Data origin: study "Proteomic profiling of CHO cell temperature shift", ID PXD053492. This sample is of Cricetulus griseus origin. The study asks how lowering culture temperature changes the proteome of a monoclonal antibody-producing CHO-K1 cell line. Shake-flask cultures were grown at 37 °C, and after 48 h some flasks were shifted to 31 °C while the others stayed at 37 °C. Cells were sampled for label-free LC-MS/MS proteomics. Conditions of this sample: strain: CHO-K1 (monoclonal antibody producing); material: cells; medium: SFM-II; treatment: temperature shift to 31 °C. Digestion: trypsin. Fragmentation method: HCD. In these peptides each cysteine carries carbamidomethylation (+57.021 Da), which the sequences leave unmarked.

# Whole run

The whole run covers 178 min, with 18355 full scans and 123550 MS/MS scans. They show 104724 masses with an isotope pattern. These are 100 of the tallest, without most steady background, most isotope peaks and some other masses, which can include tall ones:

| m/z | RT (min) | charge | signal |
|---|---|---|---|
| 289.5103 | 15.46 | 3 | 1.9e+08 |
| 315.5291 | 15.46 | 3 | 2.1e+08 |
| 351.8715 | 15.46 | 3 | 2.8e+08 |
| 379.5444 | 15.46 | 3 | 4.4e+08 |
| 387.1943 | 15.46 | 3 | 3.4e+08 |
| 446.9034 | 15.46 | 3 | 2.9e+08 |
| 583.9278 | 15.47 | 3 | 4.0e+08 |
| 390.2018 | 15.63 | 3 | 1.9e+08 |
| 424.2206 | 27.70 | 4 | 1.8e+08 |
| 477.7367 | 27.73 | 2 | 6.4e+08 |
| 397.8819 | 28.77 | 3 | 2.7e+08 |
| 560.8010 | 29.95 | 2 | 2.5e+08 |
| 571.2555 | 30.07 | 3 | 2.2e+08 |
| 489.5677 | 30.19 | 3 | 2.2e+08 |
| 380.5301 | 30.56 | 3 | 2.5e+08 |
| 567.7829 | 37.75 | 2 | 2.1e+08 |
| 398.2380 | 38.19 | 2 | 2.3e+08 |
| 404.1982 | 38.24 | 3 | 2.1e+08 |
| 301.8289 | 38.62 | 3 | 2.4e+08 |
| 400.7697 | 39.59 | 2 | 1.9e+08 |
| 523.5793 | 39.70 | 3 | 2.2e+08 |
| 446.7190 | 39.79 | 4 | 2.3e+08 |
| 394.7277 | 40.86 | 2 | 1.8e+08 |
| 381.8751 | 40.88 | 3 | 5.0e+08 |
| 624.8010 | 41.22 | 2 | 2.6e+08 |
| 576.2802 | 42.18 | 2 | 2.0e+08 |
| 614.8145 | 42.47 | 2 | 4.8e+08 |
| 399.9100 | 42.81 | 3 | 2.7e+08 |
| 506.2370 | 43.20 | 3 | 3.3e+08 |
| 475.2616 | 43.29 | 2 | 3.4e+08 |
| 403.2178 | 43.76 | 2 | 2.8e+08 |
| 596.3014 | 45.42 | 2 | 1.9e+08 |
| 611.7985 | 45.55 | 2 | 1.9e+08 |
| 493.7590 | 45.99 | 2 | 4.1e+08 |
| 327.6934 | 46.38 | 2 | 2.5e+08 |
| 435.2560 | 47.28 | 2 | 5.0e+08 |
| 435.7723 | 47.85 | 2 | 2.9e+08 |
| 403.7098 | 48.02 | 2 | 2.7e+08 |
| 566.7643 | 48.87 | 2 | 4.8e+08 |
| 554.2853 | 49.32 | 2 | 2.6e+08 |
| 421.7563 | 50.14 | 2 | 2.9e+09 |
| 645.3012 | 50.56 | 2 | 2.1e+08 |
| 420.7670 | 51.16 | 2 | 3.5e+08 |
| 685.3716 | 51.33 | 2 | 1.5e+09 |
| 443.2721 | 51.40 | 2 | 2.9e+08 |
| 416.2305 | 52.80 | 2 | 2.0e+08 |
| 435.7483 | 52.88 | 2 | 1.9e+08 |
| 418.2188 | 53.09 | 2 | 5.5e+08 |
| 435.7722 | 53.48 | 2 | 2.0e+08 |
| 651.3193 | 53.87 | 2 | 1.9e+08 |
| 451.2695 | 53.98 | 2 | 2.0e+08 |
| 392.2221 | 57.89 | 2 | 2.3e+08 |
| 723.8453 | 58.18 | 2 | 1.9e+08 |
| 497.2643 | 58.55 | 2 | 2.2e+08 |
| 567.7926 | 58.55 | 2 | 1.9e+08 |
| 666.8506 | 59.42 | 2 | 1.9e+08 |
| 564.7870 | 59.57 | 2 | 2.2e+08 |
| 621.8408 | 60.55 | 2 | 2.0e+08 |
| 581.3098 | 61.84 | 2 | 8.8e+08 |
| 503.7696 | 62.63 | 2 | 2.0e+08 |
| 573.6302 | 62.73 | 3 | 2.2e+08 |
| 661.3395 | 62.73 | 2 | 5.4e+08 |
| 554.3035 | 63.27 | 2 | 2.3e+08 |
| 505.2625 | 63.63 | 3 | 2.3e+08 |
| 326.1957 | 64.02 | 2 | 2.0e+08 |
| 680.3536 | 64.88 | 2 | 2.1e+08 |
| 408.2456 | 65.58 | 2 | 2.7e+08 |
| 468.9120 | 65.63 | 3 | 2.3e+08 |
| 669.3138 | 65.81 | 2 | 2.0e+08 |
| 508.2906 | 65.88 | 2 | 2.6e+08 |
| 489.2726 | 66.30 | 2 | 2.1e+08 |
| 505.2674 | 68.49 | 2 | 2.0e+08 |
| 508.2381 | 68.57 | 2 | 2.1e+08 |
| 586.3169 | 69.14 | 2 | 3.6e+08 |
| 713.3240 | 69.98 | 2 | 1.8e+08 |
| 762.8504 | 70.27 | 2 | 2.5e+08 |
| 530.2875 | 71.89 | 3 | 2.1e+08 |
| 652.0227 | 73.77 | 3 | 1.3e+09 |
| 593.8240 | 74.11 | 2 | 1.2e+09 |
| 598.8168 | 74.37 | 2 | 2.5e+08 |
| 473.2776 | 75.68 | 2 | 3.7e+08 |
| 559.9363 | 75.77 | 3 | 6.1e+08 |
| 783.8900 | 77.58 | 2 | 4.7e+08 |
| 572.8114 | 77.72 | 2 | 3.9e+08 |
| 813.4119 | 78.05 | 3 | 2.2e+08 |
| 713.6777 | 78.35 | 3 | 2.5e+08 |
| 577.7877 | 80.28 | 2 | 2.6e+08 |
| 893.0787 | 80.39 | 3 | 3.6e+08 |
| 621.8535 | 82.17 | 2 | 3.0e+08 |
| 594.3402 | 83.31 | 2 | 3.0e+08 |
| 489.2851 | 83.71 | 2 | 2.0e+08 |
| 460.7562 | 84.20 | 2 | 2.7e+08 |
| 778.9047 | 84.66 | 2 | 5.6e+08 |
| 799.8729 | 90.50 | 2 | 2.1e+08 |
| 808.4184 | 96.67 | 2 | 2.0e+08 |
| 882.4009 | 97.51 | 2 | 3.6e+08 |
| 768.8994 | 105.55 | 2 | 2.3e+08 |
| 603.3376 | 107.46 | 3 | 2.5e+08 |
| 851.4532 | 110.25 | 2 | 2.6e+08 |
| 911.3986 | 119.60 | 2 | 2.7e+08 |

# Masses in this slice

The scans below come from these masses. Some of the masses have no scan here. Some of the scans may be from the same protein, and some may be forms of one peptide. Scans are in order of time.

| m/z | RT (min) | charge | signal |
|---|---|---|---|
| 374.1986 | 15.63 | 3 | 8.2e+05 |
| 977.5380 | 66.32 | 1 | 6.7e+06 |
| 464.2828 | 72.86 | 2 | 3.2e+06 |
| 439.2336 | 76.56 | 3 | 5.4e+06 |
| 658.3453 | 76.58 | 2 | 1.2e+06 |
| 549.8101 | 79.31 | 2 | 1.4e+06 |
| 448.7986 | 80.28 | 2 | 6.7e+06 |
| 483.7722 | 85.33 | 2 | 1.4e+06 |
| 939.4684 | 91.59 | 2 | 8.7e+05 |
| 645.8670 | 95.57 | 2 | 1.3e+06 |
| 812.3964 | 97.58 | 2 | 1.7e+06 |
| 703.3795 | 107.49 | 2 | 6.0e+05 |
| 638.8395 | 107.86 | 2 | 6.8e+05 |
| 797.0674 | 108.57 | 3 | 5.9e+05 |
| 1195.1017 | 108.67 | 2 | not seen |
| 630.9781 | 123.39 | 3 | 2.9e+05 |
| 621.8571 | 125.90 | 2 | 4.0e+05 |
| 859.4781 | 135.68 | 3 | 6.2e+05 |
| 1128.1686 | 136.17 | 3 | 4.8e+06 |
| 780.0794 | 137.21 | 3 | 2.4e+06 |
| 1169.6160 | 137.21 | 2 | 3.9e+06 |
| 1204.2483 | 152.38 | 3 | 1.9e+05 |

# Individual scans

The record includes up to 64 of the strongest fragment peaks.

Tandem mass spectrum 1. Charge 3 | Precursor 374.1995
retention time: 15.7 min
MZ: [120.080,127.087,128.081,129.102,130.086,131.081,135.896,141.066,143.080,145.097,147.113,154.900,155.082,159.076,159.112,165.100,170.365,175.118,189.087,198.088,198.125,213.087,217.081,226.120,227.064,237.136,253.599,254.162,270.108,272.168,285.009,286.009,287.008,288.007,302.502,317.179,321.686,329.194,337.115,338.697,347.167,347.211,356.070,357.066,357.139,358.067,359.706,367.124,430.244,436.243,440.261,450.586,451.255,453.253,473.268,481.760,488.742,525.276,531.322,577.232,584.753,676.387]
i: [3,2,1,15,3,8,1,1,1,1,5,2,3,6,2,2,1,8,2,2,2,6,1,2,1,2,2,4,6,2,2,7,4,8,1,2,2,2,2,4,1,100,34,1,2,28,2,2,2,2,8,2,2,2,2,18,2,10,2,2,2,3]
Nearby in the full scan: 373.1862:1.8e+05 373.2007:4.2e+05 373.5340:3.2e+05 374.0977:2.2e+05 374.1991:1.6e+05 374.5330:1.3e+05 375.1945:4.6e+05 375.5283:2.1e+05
Labelled peaks:
m/z 175.118: y1
m/z 440.261: y4
m/z 347.211: y6^2
m/z 453.253: y8^2
m/z 302.502: y8^3
m/z 481.760: y9^2
m/z 525.276: y10^2
m/z 159.076: b2
m/z 676.387: y6-NH3
m/z 338.697: y6-NH3^2
m/z 141.066: b2-H2O
m/z 198.088: b3-H2O
m/z 131.081: a2
m/z 127.087: int GP-CO
m/z 155.082: int GP
m/z 213.087: int PD
m/z 254.162: int PR
m/z 270.108: int GPD
m/z 357.139: int SGPD
Putative peptide: ASGPDPRPPAR (confidence 0.99)

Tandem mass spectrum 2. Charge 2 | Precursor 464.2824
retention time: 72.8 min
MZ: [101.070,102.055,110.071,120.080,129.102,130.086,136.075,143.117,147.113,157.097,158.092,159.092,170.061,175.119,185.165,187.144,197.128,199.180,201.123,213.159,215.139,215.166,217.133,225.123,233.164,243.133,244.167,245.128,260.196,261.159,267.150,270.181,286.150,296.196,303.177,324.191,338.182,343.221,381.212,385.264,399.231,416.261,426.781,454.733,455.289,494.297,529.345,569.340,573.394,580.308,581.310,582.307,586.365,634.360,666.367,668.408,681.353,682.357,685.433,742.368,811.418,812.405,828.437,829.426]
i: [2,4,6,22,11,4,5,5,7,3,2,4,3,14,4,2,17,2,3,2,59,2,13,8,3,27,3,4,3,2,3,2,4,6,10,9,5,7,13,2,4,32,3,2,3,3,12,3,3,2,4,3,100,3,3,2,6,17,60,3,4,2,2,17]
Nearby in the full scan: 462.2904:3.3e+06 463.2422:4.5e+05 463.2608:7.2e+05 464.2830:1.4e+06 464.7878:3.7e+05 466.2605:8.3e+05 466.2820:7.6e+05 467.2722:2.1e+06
Labelled peaks:
m/z 175.119: y1
m/z 303.177: y2
m/z 416.261: y3
m/z 529.345: y4
m/z 586.365: y5
m/z 685.433: y6
m/z 343.221: y6^2
m/z 243.133: b2
m/z 158.092: y1-NH3
m/z 286.150: y2-NH3
m/z 569.340: y5-NH3
m/z 668.408: y6-NH3
m/z 225.123: b2-H2O
m/z 324.191: b3-H2O
m/z 381.212: b4-H2O
m/z 494.297: b5-H2O
m/z 102.055: a1
m/z 215.139: a2
m/z 129.102: int VG-CO
m/z 157.097: int VG
m/z 185.165: int LV-CO
m/z 213.159: int LV
m/z 270.181: int LVG
m/z 101.070: Imm-Q
Putative peptide: ELVGLLQR (confidence 0.99)

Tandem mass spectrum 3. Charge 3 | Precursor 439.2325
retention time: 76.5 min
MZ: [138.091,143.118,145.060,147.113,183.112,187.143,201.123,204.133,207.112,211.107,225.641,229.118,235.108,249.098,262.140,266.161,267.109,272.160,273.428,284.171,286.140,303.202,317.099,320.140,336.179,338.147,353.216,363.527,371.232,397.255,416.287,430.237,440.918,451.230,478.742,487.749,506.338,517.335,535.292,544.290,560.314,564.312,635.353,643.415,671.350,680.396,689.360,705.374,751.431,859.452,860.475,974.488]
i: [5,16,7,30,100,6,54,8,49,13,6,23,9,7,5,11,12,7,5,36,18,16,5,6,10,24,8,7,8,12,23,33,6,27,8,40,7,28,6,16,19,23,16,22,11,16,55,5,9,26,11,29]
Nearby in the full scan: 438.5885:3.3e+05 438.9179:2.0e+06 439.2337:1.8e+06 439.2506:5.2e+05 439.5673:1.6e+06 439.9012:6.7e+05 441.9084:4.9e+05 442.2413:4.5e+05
Labelled peaks:
m/z 147.113: y1
m/z 284.171: y2
m/z 397.255: y3
m/z 560.314: y4
m/z 689.360: y5
m/z 430.237: y7^2
m/z 974.488: y8
m/z 487.749: y8^2
m/z 544.290: y9^2
m/z 229.118: b2
m/z 266.161: y2-H2O
m/z 671.350: y5-H2O
m/z 336.179: y5-H2O^2
m/z 478.742: y8-H2O^2
m/z 535.292: y9-H2O^2
m/z 211.107: b2-H2O
m/z 201.123: a2
m/z 286.140: int LDG
Putative peptide: EVLDGLEYLHK (confidence 0.99)
Probable second peptide in the scan: EHALLAYTLGVK [z=3] - b2 267.109, y3 303.202, b3 338.147, y4 416.287, b4 451.230, y5 517.335, b5 564.312, b6 635.353, y6 680.396, y7 751.431

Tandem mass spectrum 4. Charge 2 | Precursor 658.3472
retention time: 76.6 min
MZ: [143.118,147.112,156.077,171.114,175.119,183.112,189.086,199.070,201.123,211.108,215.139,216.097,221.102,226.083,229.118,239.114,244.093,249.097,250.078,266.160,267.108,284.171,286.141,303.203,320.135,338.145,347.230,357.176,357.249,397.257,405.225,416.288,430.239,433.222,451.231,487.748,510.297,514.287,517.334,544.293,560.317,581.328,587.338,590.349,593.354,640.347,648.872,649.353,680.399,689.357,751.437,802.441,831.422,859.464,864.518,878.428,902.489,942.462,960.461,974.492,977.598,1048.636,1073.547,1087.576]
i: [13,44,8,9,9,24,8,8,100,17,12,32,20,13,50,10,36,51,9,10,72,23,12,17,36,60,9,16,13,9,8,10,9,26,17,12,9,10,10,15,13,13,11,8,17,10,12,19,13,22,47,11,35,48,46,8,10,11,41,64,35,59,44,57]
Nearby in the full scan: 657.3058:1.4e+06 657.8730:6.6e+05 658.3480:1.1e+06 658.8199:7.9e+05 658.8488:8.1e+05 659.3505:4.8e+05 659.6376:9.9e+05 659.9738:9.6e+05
The same neutral mass as scan 3, in a different charge state and at about the same time. Shared peaks include that scan's y2, y3, y4, y5, y7^2, y8, y8^2 and y9^2.
Labelled peaks:
m/z 147.112: y1
m/z 284.171: y2
m/z 397.257: y3
m/z 560.317: y4
m/z 689.357: y5
m/z 802.441: y6
m/z 859.464: y7
m/z 430.239: y7^2
m/z 974.492: y8
m/z 487.748: y8^2
m/z 1087.576: y9
m/z 544.293: y9^2
m/z 229.118: b2
m/z 266.160: y2-H2O
m/z 211.108: b2-H2O
m/z 201.123: a2
m/z 286.141: int LDG
Putative peptide: EVLDGLEYLHK (confidence 0.99)
Probable second peptide in the scan: EHALLAYTLGVK [z=2] - b2 267.108, y3 303.203, b3 338.145, y4 416.288, b4 451.231, y5 517.334, y6 680.399, y7 751.437, y8 864.518, y9 977.598, y10 1048.636

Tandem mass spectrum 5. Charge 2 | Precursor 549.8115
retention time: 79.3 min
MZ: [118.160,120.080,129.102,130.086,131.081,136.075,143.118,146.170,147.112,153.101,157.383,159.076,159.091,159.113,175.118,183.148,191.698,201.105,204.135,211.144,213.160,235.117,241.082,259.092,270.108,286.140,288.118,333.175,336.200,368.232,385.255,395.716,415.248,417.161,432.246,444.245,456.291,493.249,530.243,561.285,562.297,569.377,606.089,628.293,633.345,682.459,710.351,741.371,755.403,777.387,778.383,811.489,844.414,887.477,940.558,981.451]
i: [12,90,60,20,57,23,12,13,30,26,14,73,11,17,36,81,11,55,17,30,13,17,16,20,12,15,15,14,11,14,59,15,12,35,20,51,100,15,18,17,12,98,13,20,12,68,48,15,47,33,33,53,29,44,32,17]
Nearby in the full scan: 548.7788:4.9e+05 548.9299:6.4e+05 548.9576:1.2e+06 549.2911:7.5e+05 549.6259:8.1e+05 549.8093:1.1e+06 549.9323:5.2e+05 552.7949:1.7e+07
Labelled peaks:
m/z 175.118: y1
m/z 385.255: y3
m/z 456.291: y4
m/z 569.377: y5
m/z 682.459: y6
m/z 811.489: y7
m/z 159.076: b2
m/z 288.118: b3
m/z 417.161: b4
m/z 530.243: b5
m/z 368.232: y3-NH3
m/z 270.108: b3-H2O
m/z 131.081: a2
Putative peptide: SAEELLAPLR (confidence 0.99)

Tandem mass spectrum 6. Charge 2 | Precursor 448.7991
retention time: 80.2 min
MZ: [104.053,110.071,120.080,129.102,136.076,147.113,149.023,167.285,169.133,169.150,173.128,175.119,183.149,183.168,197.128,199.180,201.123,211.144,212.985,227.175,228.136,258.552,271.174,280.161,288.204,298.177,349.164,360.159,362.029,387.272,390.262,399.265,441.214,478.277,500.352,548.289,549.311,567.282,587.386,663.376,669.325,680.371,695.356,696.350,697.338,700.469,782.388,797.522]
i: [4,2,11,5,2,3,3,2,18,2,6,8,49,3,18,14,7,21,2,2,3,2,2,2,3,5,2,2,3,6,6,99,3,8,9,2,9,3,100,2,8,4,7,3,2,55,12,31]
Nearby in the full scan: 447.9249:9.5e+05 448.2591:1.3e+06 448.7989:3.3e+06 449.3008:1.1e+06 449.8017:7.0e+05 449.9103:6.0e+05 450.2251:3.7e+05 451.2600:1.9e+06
Labelled peaks:
m/z 175.119: y1
m/z 288.204: y2
m/z 387.272: y3
m/z 500.352: y4
m/z 587.386: y5
m/z 700.469: y6
m/z 797.522: y7
m/z 399.265: y7^2
m/z 197.128: b2
m/z 271.174: y2-NH3
m/z 390.262: y7-H2O^2
m/z 169.133: a2
m/z 173.128: int IS-CO
m/z 183.149: int PI-CO
m/z 201.123: int IS
m/z 211.144: int PI
m/z 298.177: int PIS
Putative peptide: VPISLVLR (confidence 0.99)

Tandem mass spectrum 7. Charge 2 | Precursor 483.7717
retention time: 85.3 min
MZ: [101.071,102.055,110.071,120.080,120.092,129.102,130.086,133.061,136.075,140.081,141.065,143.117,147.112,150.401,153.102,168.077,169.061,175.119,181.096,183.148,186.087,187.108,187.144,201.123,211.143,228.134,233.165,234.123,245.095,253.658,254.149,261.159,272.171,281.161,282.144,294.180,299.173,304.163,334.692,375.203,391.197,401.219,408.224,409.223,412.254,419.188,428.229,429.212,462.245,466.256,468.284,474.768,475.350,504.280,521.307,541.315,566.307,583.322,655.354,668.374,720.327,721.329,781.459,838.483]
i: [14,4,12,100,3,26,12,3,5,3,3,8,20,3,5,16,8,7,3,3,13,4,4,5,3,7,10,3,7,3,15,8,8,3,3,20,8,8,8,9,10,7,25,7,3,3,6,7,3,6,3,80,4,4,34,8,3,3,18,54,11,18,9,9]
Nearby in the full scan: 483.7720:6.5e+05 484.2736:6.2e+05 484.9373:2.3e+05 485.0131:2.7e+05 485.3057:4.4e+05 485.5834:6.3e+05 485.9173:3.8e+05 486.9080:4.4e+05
Labelled peaks:
m/z 147.112: y1
m/z 294.180: y2
m/z 408.224: y3
m/z 521.307: y4
m/z 261.159: y4^2
m/z 668.374: y5
m/z 334.692: y5^2
m/z 781.459: y6
m/z 838.483: y7
m/z 186.087: b2
m/z 299.173: b3
m/z 129.102: y1-H2O
m/z 130.086: y1-NH3
m/z 391.197: y3-NH3
m/z 504.280: y4-NH3
m/z 168.077: b2-H2O
m/z 169.061: b2-NH3
m/z 281.161: b3-H2O
m/z 282.144: b3-NH3
m/z 428.229: b4-H2O
m/z 429.212: b4-NH3
m/z 541.315: b5-H2O
m/z 655.354: b6-H2O
m/z 101.071: a1
m/z 474.768: precursor-H2O^2
m/z 228.134: int LN
m/z 375.203: int FLN
m/z 120.080: Imm-F
Putative peptide: QGIFLNFK (confidence 0.99)

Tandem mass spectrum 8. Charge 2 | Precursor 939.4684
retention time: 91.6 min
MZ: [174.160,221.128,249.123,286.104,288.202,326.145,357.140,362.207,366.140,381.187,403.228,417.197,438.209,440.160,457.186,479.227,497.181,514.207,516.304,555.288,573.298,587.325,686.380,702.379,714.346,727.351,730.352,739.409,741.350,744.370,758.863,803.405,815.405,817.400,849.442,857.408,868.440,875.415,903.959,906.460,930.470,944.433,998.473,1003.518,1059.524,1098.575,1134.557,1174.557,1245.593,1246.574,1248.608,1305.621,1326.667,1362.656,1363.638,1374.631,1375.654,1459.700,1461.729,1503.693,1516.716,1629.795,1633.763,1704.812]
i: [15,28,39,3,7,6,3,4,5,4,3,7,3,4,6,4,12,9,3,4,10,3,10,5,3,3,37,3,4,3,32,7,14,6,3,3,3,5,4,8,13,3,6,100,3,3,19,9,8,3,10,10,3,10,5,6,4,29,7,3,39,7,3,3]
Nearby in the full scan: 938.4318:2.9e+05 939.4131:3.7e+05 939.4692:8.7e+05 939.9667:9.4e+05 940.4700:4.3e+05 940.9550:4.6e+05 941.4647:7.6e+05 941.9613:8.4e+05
Labelled peaks:
m/z 417.197: y4
m/z 686.380: y6
m/z 849.442: y7
m/z 906.460: y8
m/z 1003.518: y9
m/z 1134.557: y10
m/z 1248.608: y11
m/z 1362.656: y13
m/z 1459.700: y14
m/z 730.352: y14^2
m/z 1516.716: y15
m/z 758.863: y15^2
m/z 1629.795: y16
m/z 815.405: y16^2
m/z 249.123: b2
m/z 362.207: b3
m/z 573.298: b6
m/z 744.370: b8
m/z 875.415: b9
m/z 1305.621: b13
m/z 1461.729: b14
m/z 555.288: b6-H2O
m/z 221.128: a2
m/z 326.145: int PGGN
m/z 457.186: int PGGNM
m/z 587.325: int PGYLR
Putative peptide: TFIGPGGNMPGYLRPETA (confidence 0.90)

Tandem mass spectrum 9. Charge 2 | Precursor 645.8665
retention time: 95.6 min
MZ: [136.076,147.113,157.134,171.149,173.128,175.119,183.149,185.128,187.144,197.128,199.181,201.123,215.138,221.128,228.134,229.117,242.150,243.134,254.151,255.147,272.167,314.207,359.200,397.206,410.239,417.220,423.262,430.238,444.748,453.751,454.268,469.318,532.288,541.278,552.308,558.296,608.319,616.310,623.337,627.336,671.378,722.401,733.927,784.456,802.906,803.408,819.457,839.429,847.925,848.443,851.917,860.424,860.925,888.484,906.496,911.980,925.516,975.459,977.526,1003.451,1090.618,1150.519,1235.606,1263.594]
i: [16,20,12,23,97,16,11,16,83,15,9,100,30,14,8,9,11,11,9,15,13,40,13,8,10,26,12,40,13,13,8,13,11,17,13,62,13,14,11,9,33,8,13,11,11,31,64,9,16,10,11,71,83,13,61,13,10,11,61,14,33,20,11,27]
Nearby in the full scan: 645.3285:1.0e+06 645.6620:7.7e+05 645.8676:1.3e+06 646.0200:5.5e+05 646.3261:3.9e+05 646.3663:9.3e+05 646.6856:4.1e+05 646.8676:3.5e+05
Labelled peaks:
m/z 147.113: y1
m/z 423.262: y3
m/z 552.308: y4
m/z 623.337: y5
m/z 722.401: y6
m/z 819.457: y7
m/z 410.239: y7^2
m/z 906.496: y8
m/z 453.751: y8^2
m/z 977.526: y9
m/z 1090.618: y10
m/z 201.123: b2
m/z 314.207: b3
m/z 888.484: y8-H2O
m/z 444.748: y8-H2O^2
m/z 454.268: b5-H2O
m/z 173.128: a2
m/z 397.206: int PVAE
m/z 136.076: Imm-Y
Putative peptide: SLLASPVAEYLK (confidence 0.99)

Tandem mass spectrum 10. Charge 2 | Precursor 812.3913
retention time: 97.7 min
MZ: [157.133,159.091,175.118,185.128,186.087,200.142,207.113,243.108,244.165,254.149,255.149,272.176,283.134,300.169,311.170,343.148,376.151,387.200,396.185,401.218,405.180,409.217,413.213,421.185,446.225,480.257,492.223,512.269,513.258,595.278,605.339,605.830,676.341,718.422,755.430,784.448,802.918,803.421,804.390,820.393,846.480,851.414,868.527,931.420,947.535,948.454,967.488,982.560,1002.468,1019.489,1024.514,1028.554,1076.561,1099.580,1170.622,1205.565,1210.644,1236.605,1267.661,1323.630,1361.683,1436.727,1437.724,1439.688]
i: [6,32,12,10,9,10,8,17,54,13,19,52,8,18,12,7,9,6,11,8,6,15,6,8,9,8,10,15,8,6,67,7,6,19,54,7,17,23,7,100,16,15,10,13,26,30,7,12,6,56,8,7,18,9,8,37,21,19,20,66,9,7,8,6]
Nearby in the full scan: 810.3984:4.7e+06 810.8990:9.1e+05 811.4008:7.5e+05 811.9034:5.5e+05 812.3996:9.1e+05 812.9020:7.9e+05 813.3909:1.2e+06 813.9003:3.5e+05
Labelled peaks:
m/z 175.118: y1
m/z 409.217: y3
m/z 480.257: y4
m/z 595.278: y5
m/z 820.393: y7
m/z 948.454: y8
m/z 1019.489: y9
m/z 1205.565: y10
m/z 1439.688: y12
m/z 185.128: b2
m/z 676.341: b6
m/z 804.390: b7
m/z 931.420: y8-NH3
m/z 1002.468: y9-NH3
m/z 254.149: b3-H2O
m/z 401.218: b4-H2O
m/z 157.133: a2
m/z 244.165: a3
m/z 421.185: int SFW
m/z 492.223: int ASFW
m/z 159.091: Imm-W
Putative peptide: LASFWAQPQDAFSR (confidence 0.90)
Probable second peptide in the scan: WLSCETQLPVSFR [z=2] - b2 300.169, b3 387.200, y5 605.339, y6 718.422, y7 846.480, y10 1236.605, y11 1323.630

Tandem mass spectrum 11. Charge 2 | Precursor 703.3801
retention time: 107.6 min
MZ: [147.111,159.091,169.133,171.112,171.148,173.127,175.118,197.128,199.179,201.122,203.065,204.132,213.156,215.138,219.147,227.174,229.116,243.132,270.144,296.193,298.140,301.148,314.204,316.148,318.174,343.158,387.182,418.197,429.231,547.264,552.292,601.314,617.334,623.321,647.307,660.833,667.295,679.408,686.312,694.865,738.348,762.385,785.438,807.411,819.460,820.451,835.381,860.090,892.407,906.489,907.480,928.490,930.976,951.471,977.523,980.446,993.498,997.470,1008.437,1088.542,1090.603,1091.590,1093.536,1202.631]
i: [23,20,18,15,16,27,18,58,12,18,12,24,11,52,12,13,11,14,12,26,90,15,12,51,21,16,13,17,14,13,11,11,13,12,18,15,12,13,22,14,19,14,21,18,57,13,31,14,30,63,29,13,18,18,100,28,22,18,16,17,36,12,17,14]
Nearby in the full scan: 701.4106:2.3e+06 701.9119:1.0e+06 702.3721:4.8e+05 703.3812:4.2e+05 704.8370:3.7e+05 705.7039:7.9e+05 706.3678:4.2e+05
Against scan 9, this peptide measures about 115.03 Da heavier. Recurring here: that scan's y1, y7, y8, y9 and y10. Moved by the same mass: that scan's b2 to 316.148 (b3 here), b3 to 429.231 (b4 here).
Labelled peaks:
m/z 147.111: y1
m/z 552.292: y4
m/z 819.460: y7
m/z 906.489: y8
m/z 977.523: y9
m/z 1090.603: y10
m/z 203.065: b2
m/z 316.148: b3
m/z 429.231: b4
m/z 298.140: b3-H2O
m/z 694.865: precursor-NH3^2
m/z 296.193: int SLL-H2O
m/z 314.204: int SLL
Putative peptide: DSLLASPVAEYLK (confidence 0.99)

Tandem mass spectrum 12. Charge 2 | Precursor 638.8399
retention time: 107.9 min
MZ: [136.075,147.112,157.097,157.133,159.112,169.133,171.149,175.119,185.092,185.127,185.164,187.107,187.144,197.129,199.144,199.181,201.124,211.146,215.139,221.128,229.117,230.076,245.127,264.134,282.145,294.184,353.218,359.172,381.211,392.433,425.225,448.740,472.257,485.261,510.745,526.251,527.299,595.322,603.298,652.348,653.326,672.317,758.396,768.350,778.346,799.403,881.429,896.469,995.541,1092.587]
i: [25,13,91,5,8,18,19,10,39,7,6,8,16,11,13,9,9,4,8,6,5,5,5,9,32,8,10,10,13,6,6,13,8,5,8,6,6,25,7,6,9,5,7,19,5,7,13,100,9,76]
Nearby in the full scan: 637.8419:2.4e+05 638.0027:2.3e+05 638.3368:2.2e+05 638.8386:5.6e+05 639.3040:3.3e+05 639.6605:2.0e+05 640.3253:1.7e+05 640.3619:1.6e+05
Labelled peaks:
m/z 147.112: y1
m/z 294.184: y2
m/z 425.225: y3
m/z 652.348: y5
m/z 799.403: y6
m/z 896.469: y7
m/z 448.740: y7^2
m/z 995.541: y8
m/z 1092.587: y9
m/z 595.322: y10^2
m/z 185.092: b2
m/z 282.145: b3
m/z 381.211: b4
m/z 264.134: b3-H2O
m/z 157.097: a2
m/z 353.218: a4
m/z 169.133: int PV-CO
m/z 197.129: int PV
m/z 245.127: int PF
m/z 359.172: int PFN
m/z 472.257: int PFNL
m/z 603.298: int PFNLM
Putative peptide: SPPVPFNLMFK (confidence 0.99)

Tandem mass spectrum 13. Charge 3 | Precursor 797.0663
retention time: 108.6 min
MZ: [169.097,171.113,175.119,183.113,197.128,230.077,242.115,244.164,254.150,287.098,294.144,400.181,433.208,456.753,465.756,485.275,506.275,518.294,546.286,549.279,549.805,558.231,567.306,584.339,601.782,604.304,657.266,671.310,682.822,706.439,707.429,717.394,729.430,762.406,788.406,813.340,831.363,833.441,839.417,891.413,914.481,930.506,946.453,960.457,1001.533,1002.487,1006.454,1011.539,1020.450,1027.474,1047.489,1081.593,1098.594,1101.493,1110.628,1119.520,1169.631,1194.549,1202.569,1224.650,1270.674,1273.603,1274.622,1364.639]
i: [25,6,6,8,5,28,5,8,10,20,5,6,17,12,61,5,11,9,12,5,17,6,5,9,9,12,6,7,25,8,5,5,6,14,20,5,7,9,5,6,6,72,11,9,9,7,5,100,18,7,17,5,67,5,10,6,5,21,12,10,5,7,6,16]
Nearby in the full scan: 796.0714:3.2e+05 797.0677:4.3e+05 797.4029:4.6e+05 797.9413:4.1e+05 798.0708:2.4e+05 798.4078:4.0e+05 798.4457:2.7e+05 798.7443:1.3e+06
Labelled peaks:
m/z 930.506: y8
m/z 465.756: y8^2
m/z 1001.533: y9
m/z 1098.594: y10
m/z 549.805: y10^2
m/z 1169.631: y11
m/z 1270.674: y12
m/z 171.113: b2
m/z 433.208: b4
m/z 546.286: b5
m/z 891.413: b8
m/z 1020.450: b9
m/z 1119.520: b10
m/z 456.753: y8-H2O^2
m/z 1273.603: b12-H2O
m/z 518.294: a5
m/z 169.097: int AP
m/z 558.231: int PATCQ
Putative peptide: LGFDISEEEVTAPAPATCQILK (confidence 0.99)

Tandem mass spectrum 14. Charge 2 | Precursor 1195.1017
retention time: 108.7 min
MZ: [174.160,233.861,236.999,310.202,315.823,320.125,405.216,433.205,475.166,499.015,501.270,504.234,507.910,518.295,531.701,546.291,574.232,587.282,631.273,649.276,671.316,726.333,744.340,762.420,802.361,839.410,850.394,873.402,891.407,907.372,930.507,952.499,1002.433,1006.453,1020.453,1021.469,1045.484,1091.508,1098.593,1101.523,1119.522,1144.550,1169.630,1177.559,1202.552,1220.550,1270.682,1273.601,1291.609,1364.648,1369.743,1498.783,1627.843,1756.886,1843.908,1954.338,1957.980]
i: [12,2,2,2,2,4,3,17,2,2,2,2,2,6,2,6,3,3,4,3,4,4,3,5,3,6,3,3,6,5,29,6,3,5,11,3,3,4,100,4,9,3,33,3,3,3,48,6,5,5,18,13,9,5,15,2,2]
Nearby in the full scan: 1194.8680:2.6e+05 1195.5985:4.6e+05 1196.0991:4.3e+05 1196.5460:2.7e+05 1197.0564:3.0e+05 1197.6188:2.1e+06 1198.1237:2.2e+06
Same neutral mass as scan 13, in a different charge state and at about the same time. Shared peaks include that scan's b5, b8, b9, b10, y8, y10, y11 and y12.
Labelled peaks:
m/z 762.420: y6
m/z 930.507: y8
m/z 1098.593: y10
m/z 1169.630: y11
m/z 1270.682: y12
m/z 1369.743: y13
m/z 1498.783: y14
m/z 1627.843: y15
m/z 1756.886: y16
m/z 1843.908: y17
m/z 433.205: b4
m/z 546.291: b5
m/z 891.407: b8
m/z 1020.453: b9
m/z 1119.522: b10
m/z 1220.550: b11
m/z 1291.609: b12
m/z 873.402: b8-H2O
m/z 1002.433: b9-H2O
m/z 1101.523: b10-H2O
m/z 1202.552: b11-H2O
m/z 1273.601: b12-H2O
m/z 405.216: a4
m/z 518.295: a5
m/z 320.125: int GFD
m/z 475.166: int SEEE
m/z 671.316: int PATCQI
Putative peptide: LGFDISEEEVTAPAPATCQILK (confidence 0.99)

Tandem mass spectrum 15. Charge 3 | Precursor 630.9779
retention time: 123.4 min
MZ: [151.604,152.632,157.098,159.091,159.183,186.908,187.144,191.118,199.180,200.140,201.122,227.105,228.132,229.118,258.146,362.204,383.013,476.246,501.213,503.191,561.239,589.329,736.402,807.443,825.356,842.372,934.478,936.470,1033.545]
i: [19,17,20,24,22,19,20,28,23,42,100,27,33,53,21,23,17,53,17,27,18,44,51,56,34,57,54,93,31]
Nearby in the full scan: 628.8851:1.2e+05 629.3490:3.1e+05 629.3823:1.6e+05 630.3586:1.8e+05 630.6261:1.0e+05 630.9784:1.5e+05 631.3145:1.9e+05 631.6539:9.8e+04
Labelled peaks:
m/z 362.204: y3
m/z 476.246: y4
m/z 589.329: y5
m/z 736.402: y6
m/z 807.443: y7
m/z 936.470: y8
m/z 228.132: b2
m/z 503.191: b4
m/z 842.372: b7
m/z 258.146: y2-NH3
m/z 825.356: b7-NH3
m/z 200.140: a2
m/z 201.122: int LD-CO
m/z 229.118: int LD
Putative peptide: NLDCPELIEAFLNSQK (confidence 0.99)

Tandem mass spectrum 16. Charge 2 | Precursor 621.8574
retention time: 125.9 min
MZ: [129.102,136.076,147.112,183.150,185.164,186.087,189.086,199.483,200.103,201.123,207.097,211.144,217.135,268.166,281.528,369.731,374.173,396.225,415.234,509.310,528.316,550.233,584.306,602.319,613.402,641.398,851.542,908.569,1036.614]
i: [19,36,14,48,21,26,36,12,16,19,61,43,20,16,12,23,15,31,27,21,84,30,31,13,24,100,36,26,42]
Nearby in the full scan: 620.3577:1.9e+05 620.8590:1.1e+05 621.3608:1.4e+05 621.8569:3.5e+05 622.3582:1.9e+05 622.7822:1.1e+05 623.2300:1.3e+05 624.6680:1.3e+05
Labelled peaks:
m/z 207.097: y2
m/z 602.319: y6
m/z 211.144: b2
m/z 528.316: b5
m/z 641.398: b6
m/z 851.542: b8
m/z 908.569: b9
m/z 1036.614: b10
m/z 189.086: y2-H2O
m/z 374.173: y4-H2O
m/z 584.306: y6-H2O
m/z 183.150: a2
m/z 613.402: a6
m/z 186.087: int GQ
m/z 268.166: int PIG
m/z 396.225: int PLGQ
m/z 415.234: int PIGF
Putative peptide: IPIGFIPLGQTS (confidence 0.99)

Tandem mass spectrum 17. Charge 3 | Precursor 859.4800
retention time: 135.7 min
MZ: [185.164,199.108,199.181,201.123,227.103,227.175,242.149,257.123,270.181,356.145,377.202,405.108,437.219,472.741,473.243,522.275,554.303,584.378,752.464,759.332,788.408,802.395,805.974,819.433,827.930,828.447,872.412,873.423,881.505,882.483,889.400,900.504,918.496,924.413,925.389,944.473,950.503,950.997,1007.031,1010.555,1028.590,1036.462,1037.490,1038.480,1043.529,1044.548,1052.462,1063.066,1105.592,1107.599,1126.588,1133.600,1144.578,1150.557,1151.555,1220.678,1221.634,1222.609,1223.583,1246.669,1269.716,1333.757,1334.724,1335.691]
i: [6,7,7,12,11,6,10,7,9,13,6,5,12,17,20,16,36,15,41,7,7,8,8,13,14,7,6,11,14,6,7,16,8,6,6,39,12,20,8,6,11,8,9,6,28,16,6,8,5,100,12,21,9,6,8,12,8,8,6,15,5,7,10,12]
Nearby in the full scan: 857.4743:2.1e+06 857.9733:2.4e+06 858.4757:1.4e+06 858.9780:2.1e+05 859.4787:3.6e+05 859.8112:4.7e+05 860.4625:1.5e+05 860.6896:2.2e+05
Labelled peaks:
m/z 584.378: y6
m/z 752.464: y8
m/z 881.505: y9
m/z 1010.555: y10
m/z 1107.599: y11
m/z 554.303: y11^2
m/z 1220.678: y12
m/z 1333.757: y13
m/z 201.123: b2
m/z 1144.578: b11
m/z 900.504: y18-NH3^2
m/z 1126.588: b11-H2O
m/z 270.181: a3
m/z 242.149: int AAV
m/z 356.145: int PEE
Putative peptide: TVPVFESIEAAVLLPEEPAPALGVK (confidence 0.90)

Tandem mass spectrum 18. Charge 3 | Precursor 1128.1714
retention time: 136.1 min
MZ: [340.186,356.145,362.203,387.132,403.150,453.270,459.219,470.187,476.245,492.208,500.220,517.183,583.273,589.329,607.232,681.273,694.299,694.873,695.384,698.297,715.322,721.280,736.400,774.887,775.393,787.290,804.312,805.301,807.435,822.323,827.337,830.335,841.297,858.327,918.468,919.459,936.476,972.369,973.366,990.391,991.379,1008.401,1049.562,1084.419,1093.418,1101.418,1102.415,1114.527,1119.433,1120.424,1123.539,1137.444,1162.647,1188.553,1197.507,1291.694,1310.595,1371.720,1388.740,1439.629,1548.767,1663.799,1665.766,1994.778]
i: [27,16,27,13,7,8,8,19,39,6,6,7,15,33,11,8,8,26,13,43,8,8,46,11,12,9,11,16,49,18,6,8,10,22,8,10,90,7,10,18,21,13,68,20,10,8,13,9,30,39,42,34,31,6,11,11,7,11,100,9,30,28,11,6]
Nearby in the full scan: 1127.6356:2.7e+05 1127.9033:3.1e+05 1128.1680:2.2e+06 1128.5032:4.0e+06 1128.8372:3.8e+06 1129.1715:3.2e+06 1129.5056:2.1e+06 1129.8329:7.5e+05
Compared with scan 15, the neutral mass is about 1491.58 Da heavier. The peaks in common include that scan's y3, y4, y5, y6, y7 and y8. Moved by the same mass: that scan's b4 to 1994.778 (b17 here).
Labelled peaks:
m/z 362.203: y3
m/z 476.245: y4
m/z 589.329: y5
m/z 736.400: y6
m/z 807.435: y7
m/z 936.476: y8
m/z 1049.562: y9
m/z 1162.647: y10
m/z 1291.694: y11
m/z 1388.740: y12
m/z 694.873: y12^2
m/z 1548.767: y13
m/z 774.887: y13^2
m/z 1663.799: y14
m/z 1123.539: y19^2
m/z 492.208: b5
m/z 607.232: b6
m/z 721.280: b7
m/z 822.323: b8
m/z 1008.401: b9
m/z 1137.444: b10
m/z 1994.778: b17
m/z 459.219: y4-NH3
m/z 918.468: y8-H2O
m/z 919.459: y8-NH3
m/z 1371.720: y12-NH3
m/z 1114.527: y19-H2O^2
m/z 804.312: b8-H2O
m/z 805.301: b8-NH3
m/z 990.391: b9-H2O
m/z 991.379: b9-NH3
m/z 1119.433: b10-H2O
m/z 1120.424: b10-NH3
m/z 340.186: int PEL
m/z 356.145: int EPE
m/z 387.132: int CPE
m/z 453.270: int PELI
m/z 470.187: int PEEN
m/z 500.220: int CPEL
m/z 583.273: int PEENL
m/z 698.297: int PEENLD
m/z 775.393: y13^2 isotope
Putative peptide: GFTDADNTWEPEENLDCPELIEAFLNSQK (confidence 0.99)

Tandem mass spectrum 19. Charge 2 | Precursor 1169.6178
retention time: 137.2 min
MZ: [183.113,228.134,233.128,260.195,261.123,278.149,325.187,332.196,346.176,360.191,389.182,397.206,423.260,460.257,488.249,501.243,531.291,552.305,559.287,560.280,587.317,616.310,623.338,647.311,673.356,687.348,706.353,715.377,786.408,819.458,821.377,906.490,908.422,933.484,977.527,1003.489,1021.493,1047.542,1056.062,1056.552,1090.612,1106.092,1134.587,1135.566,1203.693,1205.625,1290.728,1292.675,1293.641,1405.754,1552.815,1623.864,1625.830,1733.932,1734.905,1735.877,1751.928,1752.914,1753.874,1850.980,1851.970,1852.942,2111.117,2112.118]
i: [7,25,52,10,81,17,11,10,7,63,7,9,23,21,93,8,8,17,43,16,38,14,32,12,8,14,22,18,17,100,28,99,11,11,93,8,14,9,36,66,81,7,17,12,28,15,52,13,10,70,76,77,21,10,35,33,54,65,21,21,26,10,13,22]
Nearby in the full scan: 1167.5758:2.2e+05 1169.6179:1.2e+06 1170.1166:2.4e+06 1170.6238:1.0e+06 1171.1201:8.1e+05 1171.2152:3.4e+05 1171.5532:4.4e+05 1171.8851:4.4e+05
Against scan 11, this peptide measures about 932.48 Da heavier. Recurring here: scan 11's y4, y7, y8, y9 and y10.
Labelled peaks:
m/z 260.195: y2
m/z 423.260: y3
m/z 552.305: y4
m/z 623.338: y5
m/z 819.458: y7
m/z 906.490: y8
m/z 977.527: y9
m/z 1090.612: y10
m/z 1203.693: y11
m/z 1290.728: y12
m/z 1405.754: y13
m/z 1552.815: y14
m/z 1623.864: y15
m/z 1751.928: y16
m/z 1850.980: y17
m/z 2111.117: y19
m/z 1056.062: y19^2
m/z 228.134: b3
m/z 325.187: b4
m/z 488.249: b5
m/z 587.317: b6
m/z 715.377: b7
m/z 786.408: b8
m/z 933.484: b9
m/z 1734.905: y16-NH3
m/z 1047.542: y19-NH3^2
m/z 460.257: a5
m/z 233.128: int PY-CO
m/z 261.123: int PY
m/z 360.191: int VPY
m/z 397.206: int PVAE
m/z 559.287: int PYVQA
m/z 673.356: int PVAEYL
m/z 706.353: int PYVQAF
m/z 1851.970: y17 isotope
m/z 2112.118: y19 isotope
Putative peptide: GAVPYVQAFDSLLASPVAEYLK (confidence 0.99)

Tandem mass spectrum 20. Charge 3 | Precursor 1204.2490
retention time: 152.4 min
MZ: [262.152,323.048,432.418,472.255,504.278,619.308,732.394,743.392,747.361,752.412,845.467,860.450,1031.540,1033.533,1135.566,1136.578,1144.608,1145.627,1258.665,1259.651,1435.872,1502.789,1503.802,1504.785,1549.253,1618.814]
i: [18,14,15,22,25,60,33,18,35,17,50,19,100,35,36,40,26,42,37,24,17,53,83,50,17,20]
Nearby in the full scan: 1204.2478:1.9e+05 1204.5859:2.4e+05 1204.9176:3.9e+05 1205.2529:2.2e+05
Labelled peaks:
m/z 262.152: y2
m/z 504.278: y4
m/z 619.308: y5
m/z 732.394: y6
m/z 845.467: y7
m/z 1031.540: y9
m/z 1144.608: y10
m/z 1258.665: y11
m/z 1502.789: y13
m/z 747.361: b6
m/z 860.450: b7
m/z 1135.566: b9
m/z 743.392: y13-NH3^2
m/z 472.255: int PFNL
m/z 1136.578: b9 isotope
m/z 1503.802: y13 isotope
Putative peptide: ELVEEFLQFVQLDNDSSDPFNLGELLDELSR (confidence 0.90)

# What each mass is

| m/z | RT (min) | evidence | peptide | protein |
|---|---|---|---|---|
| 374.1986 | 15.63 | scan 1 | ASGPDPRPPAR | Bsdc1 |
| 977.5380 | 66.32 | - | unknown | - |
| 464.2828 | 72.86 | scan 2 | ELVGLLQR | Lhpp |
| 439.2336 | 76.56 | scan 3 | EVLDGLEYLHK | Oxsr1 |
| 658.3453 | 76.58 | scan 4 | EVLDGLEYLHK | Oxsr1 |
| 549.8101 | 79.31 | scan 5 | SAEELLAPLR | Gars1 |
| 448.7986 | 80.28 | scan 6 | VPISLVLR | Oxsr1 |
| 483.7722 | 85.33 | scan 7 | QGIFLNFK | Gars1 |
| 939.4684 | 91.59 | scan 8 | TFIGPGGNMPGYLRPETA | Gars1 |
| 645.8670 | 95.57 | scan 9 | SLLASPVAEYLK | Cap1 |
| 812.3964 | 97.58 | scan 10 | LASFWAQPQDAFSR | Agk |
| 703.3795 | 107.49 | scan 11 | DSLLASPVAEYLK | Cap1 |
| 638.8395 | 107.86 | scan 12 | SPPVPFNLMFK | Gars1 |
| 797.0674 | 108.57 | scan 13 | LGFDISEEEVTAPAPATCQILK | Lhpp |
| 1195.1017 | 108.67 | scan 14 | LGFDISEEEVTAPAPATCQILK | Lhpp |
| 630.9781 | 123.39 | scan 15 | NLDCPELIEAFLNSQK | Cbx3 |
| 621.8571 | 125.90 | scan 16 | IPIGFIPLGQTS | Agk |
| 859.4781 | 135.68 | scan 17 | TVPVFESIEAAVLLPEEPAPALGVK | Transducin beta-like protein 3 (G3HBQ0) |
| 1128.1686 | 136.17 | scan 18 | GFTDADNTWEPEENLDCPELIEAFLNSQK | Cbx3 |
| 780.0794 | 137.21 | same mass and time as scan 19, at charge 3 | GAVPYVQAFDSLLASPVAEYLK | Cap1 |
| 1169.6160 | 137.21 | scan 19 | GAVPYVQAFDSLLASPVAEYLK | Cap1 |
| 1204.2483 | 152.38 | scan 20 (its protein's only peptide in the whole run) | ELVEEFLQFVQLDNDSSDPFNLGELLDELSR | Condensin-2 complex subunit G2 isoform 1 (A0A061I068) (rests on one peptide) |

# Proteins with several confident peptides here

- Scans 2, 13 and 14: 2 peptides of Phospholysine phosphohistidine inorganic pyrophosphate phosphatase (Lhpp, A0A8C2MTG4). These scans cover residues 63-92 of its 270 residues.
- Scans 3, 4 and 6: 2 peptides of Serine/threonine-protein kinase OSR1 (Oxsr1, A0A8C2QJ34). These scans cover residues 129-139 and 432-439 of its 527 residues.
- Scans 5, 7, 8 and 12: 4 peptides of Glycine--tRNA ligase (Gars1, A0A9J7JZ26). These scans cover residues 55-64 and 269-305 of its 735 residues.
- Scans 9, 11 and 19: 3 peptides of Adenylyl cyclase-associated protein (Cap1, G3HN88). These scans cover residues 38-59 of its 474 residues.
- Scans 10 and 16: 2 peptides of Acylglycerol kinase, mitochondrial (Agk, G3HGK7). These scans cover residues 147-158 and 282-295 of its 421 residues.
- Scans 15 and 18: 2 peptides of Chromobox 3 (Cbx3, Q6E6J8). These scans cover residues 53-81 of its 183 residues.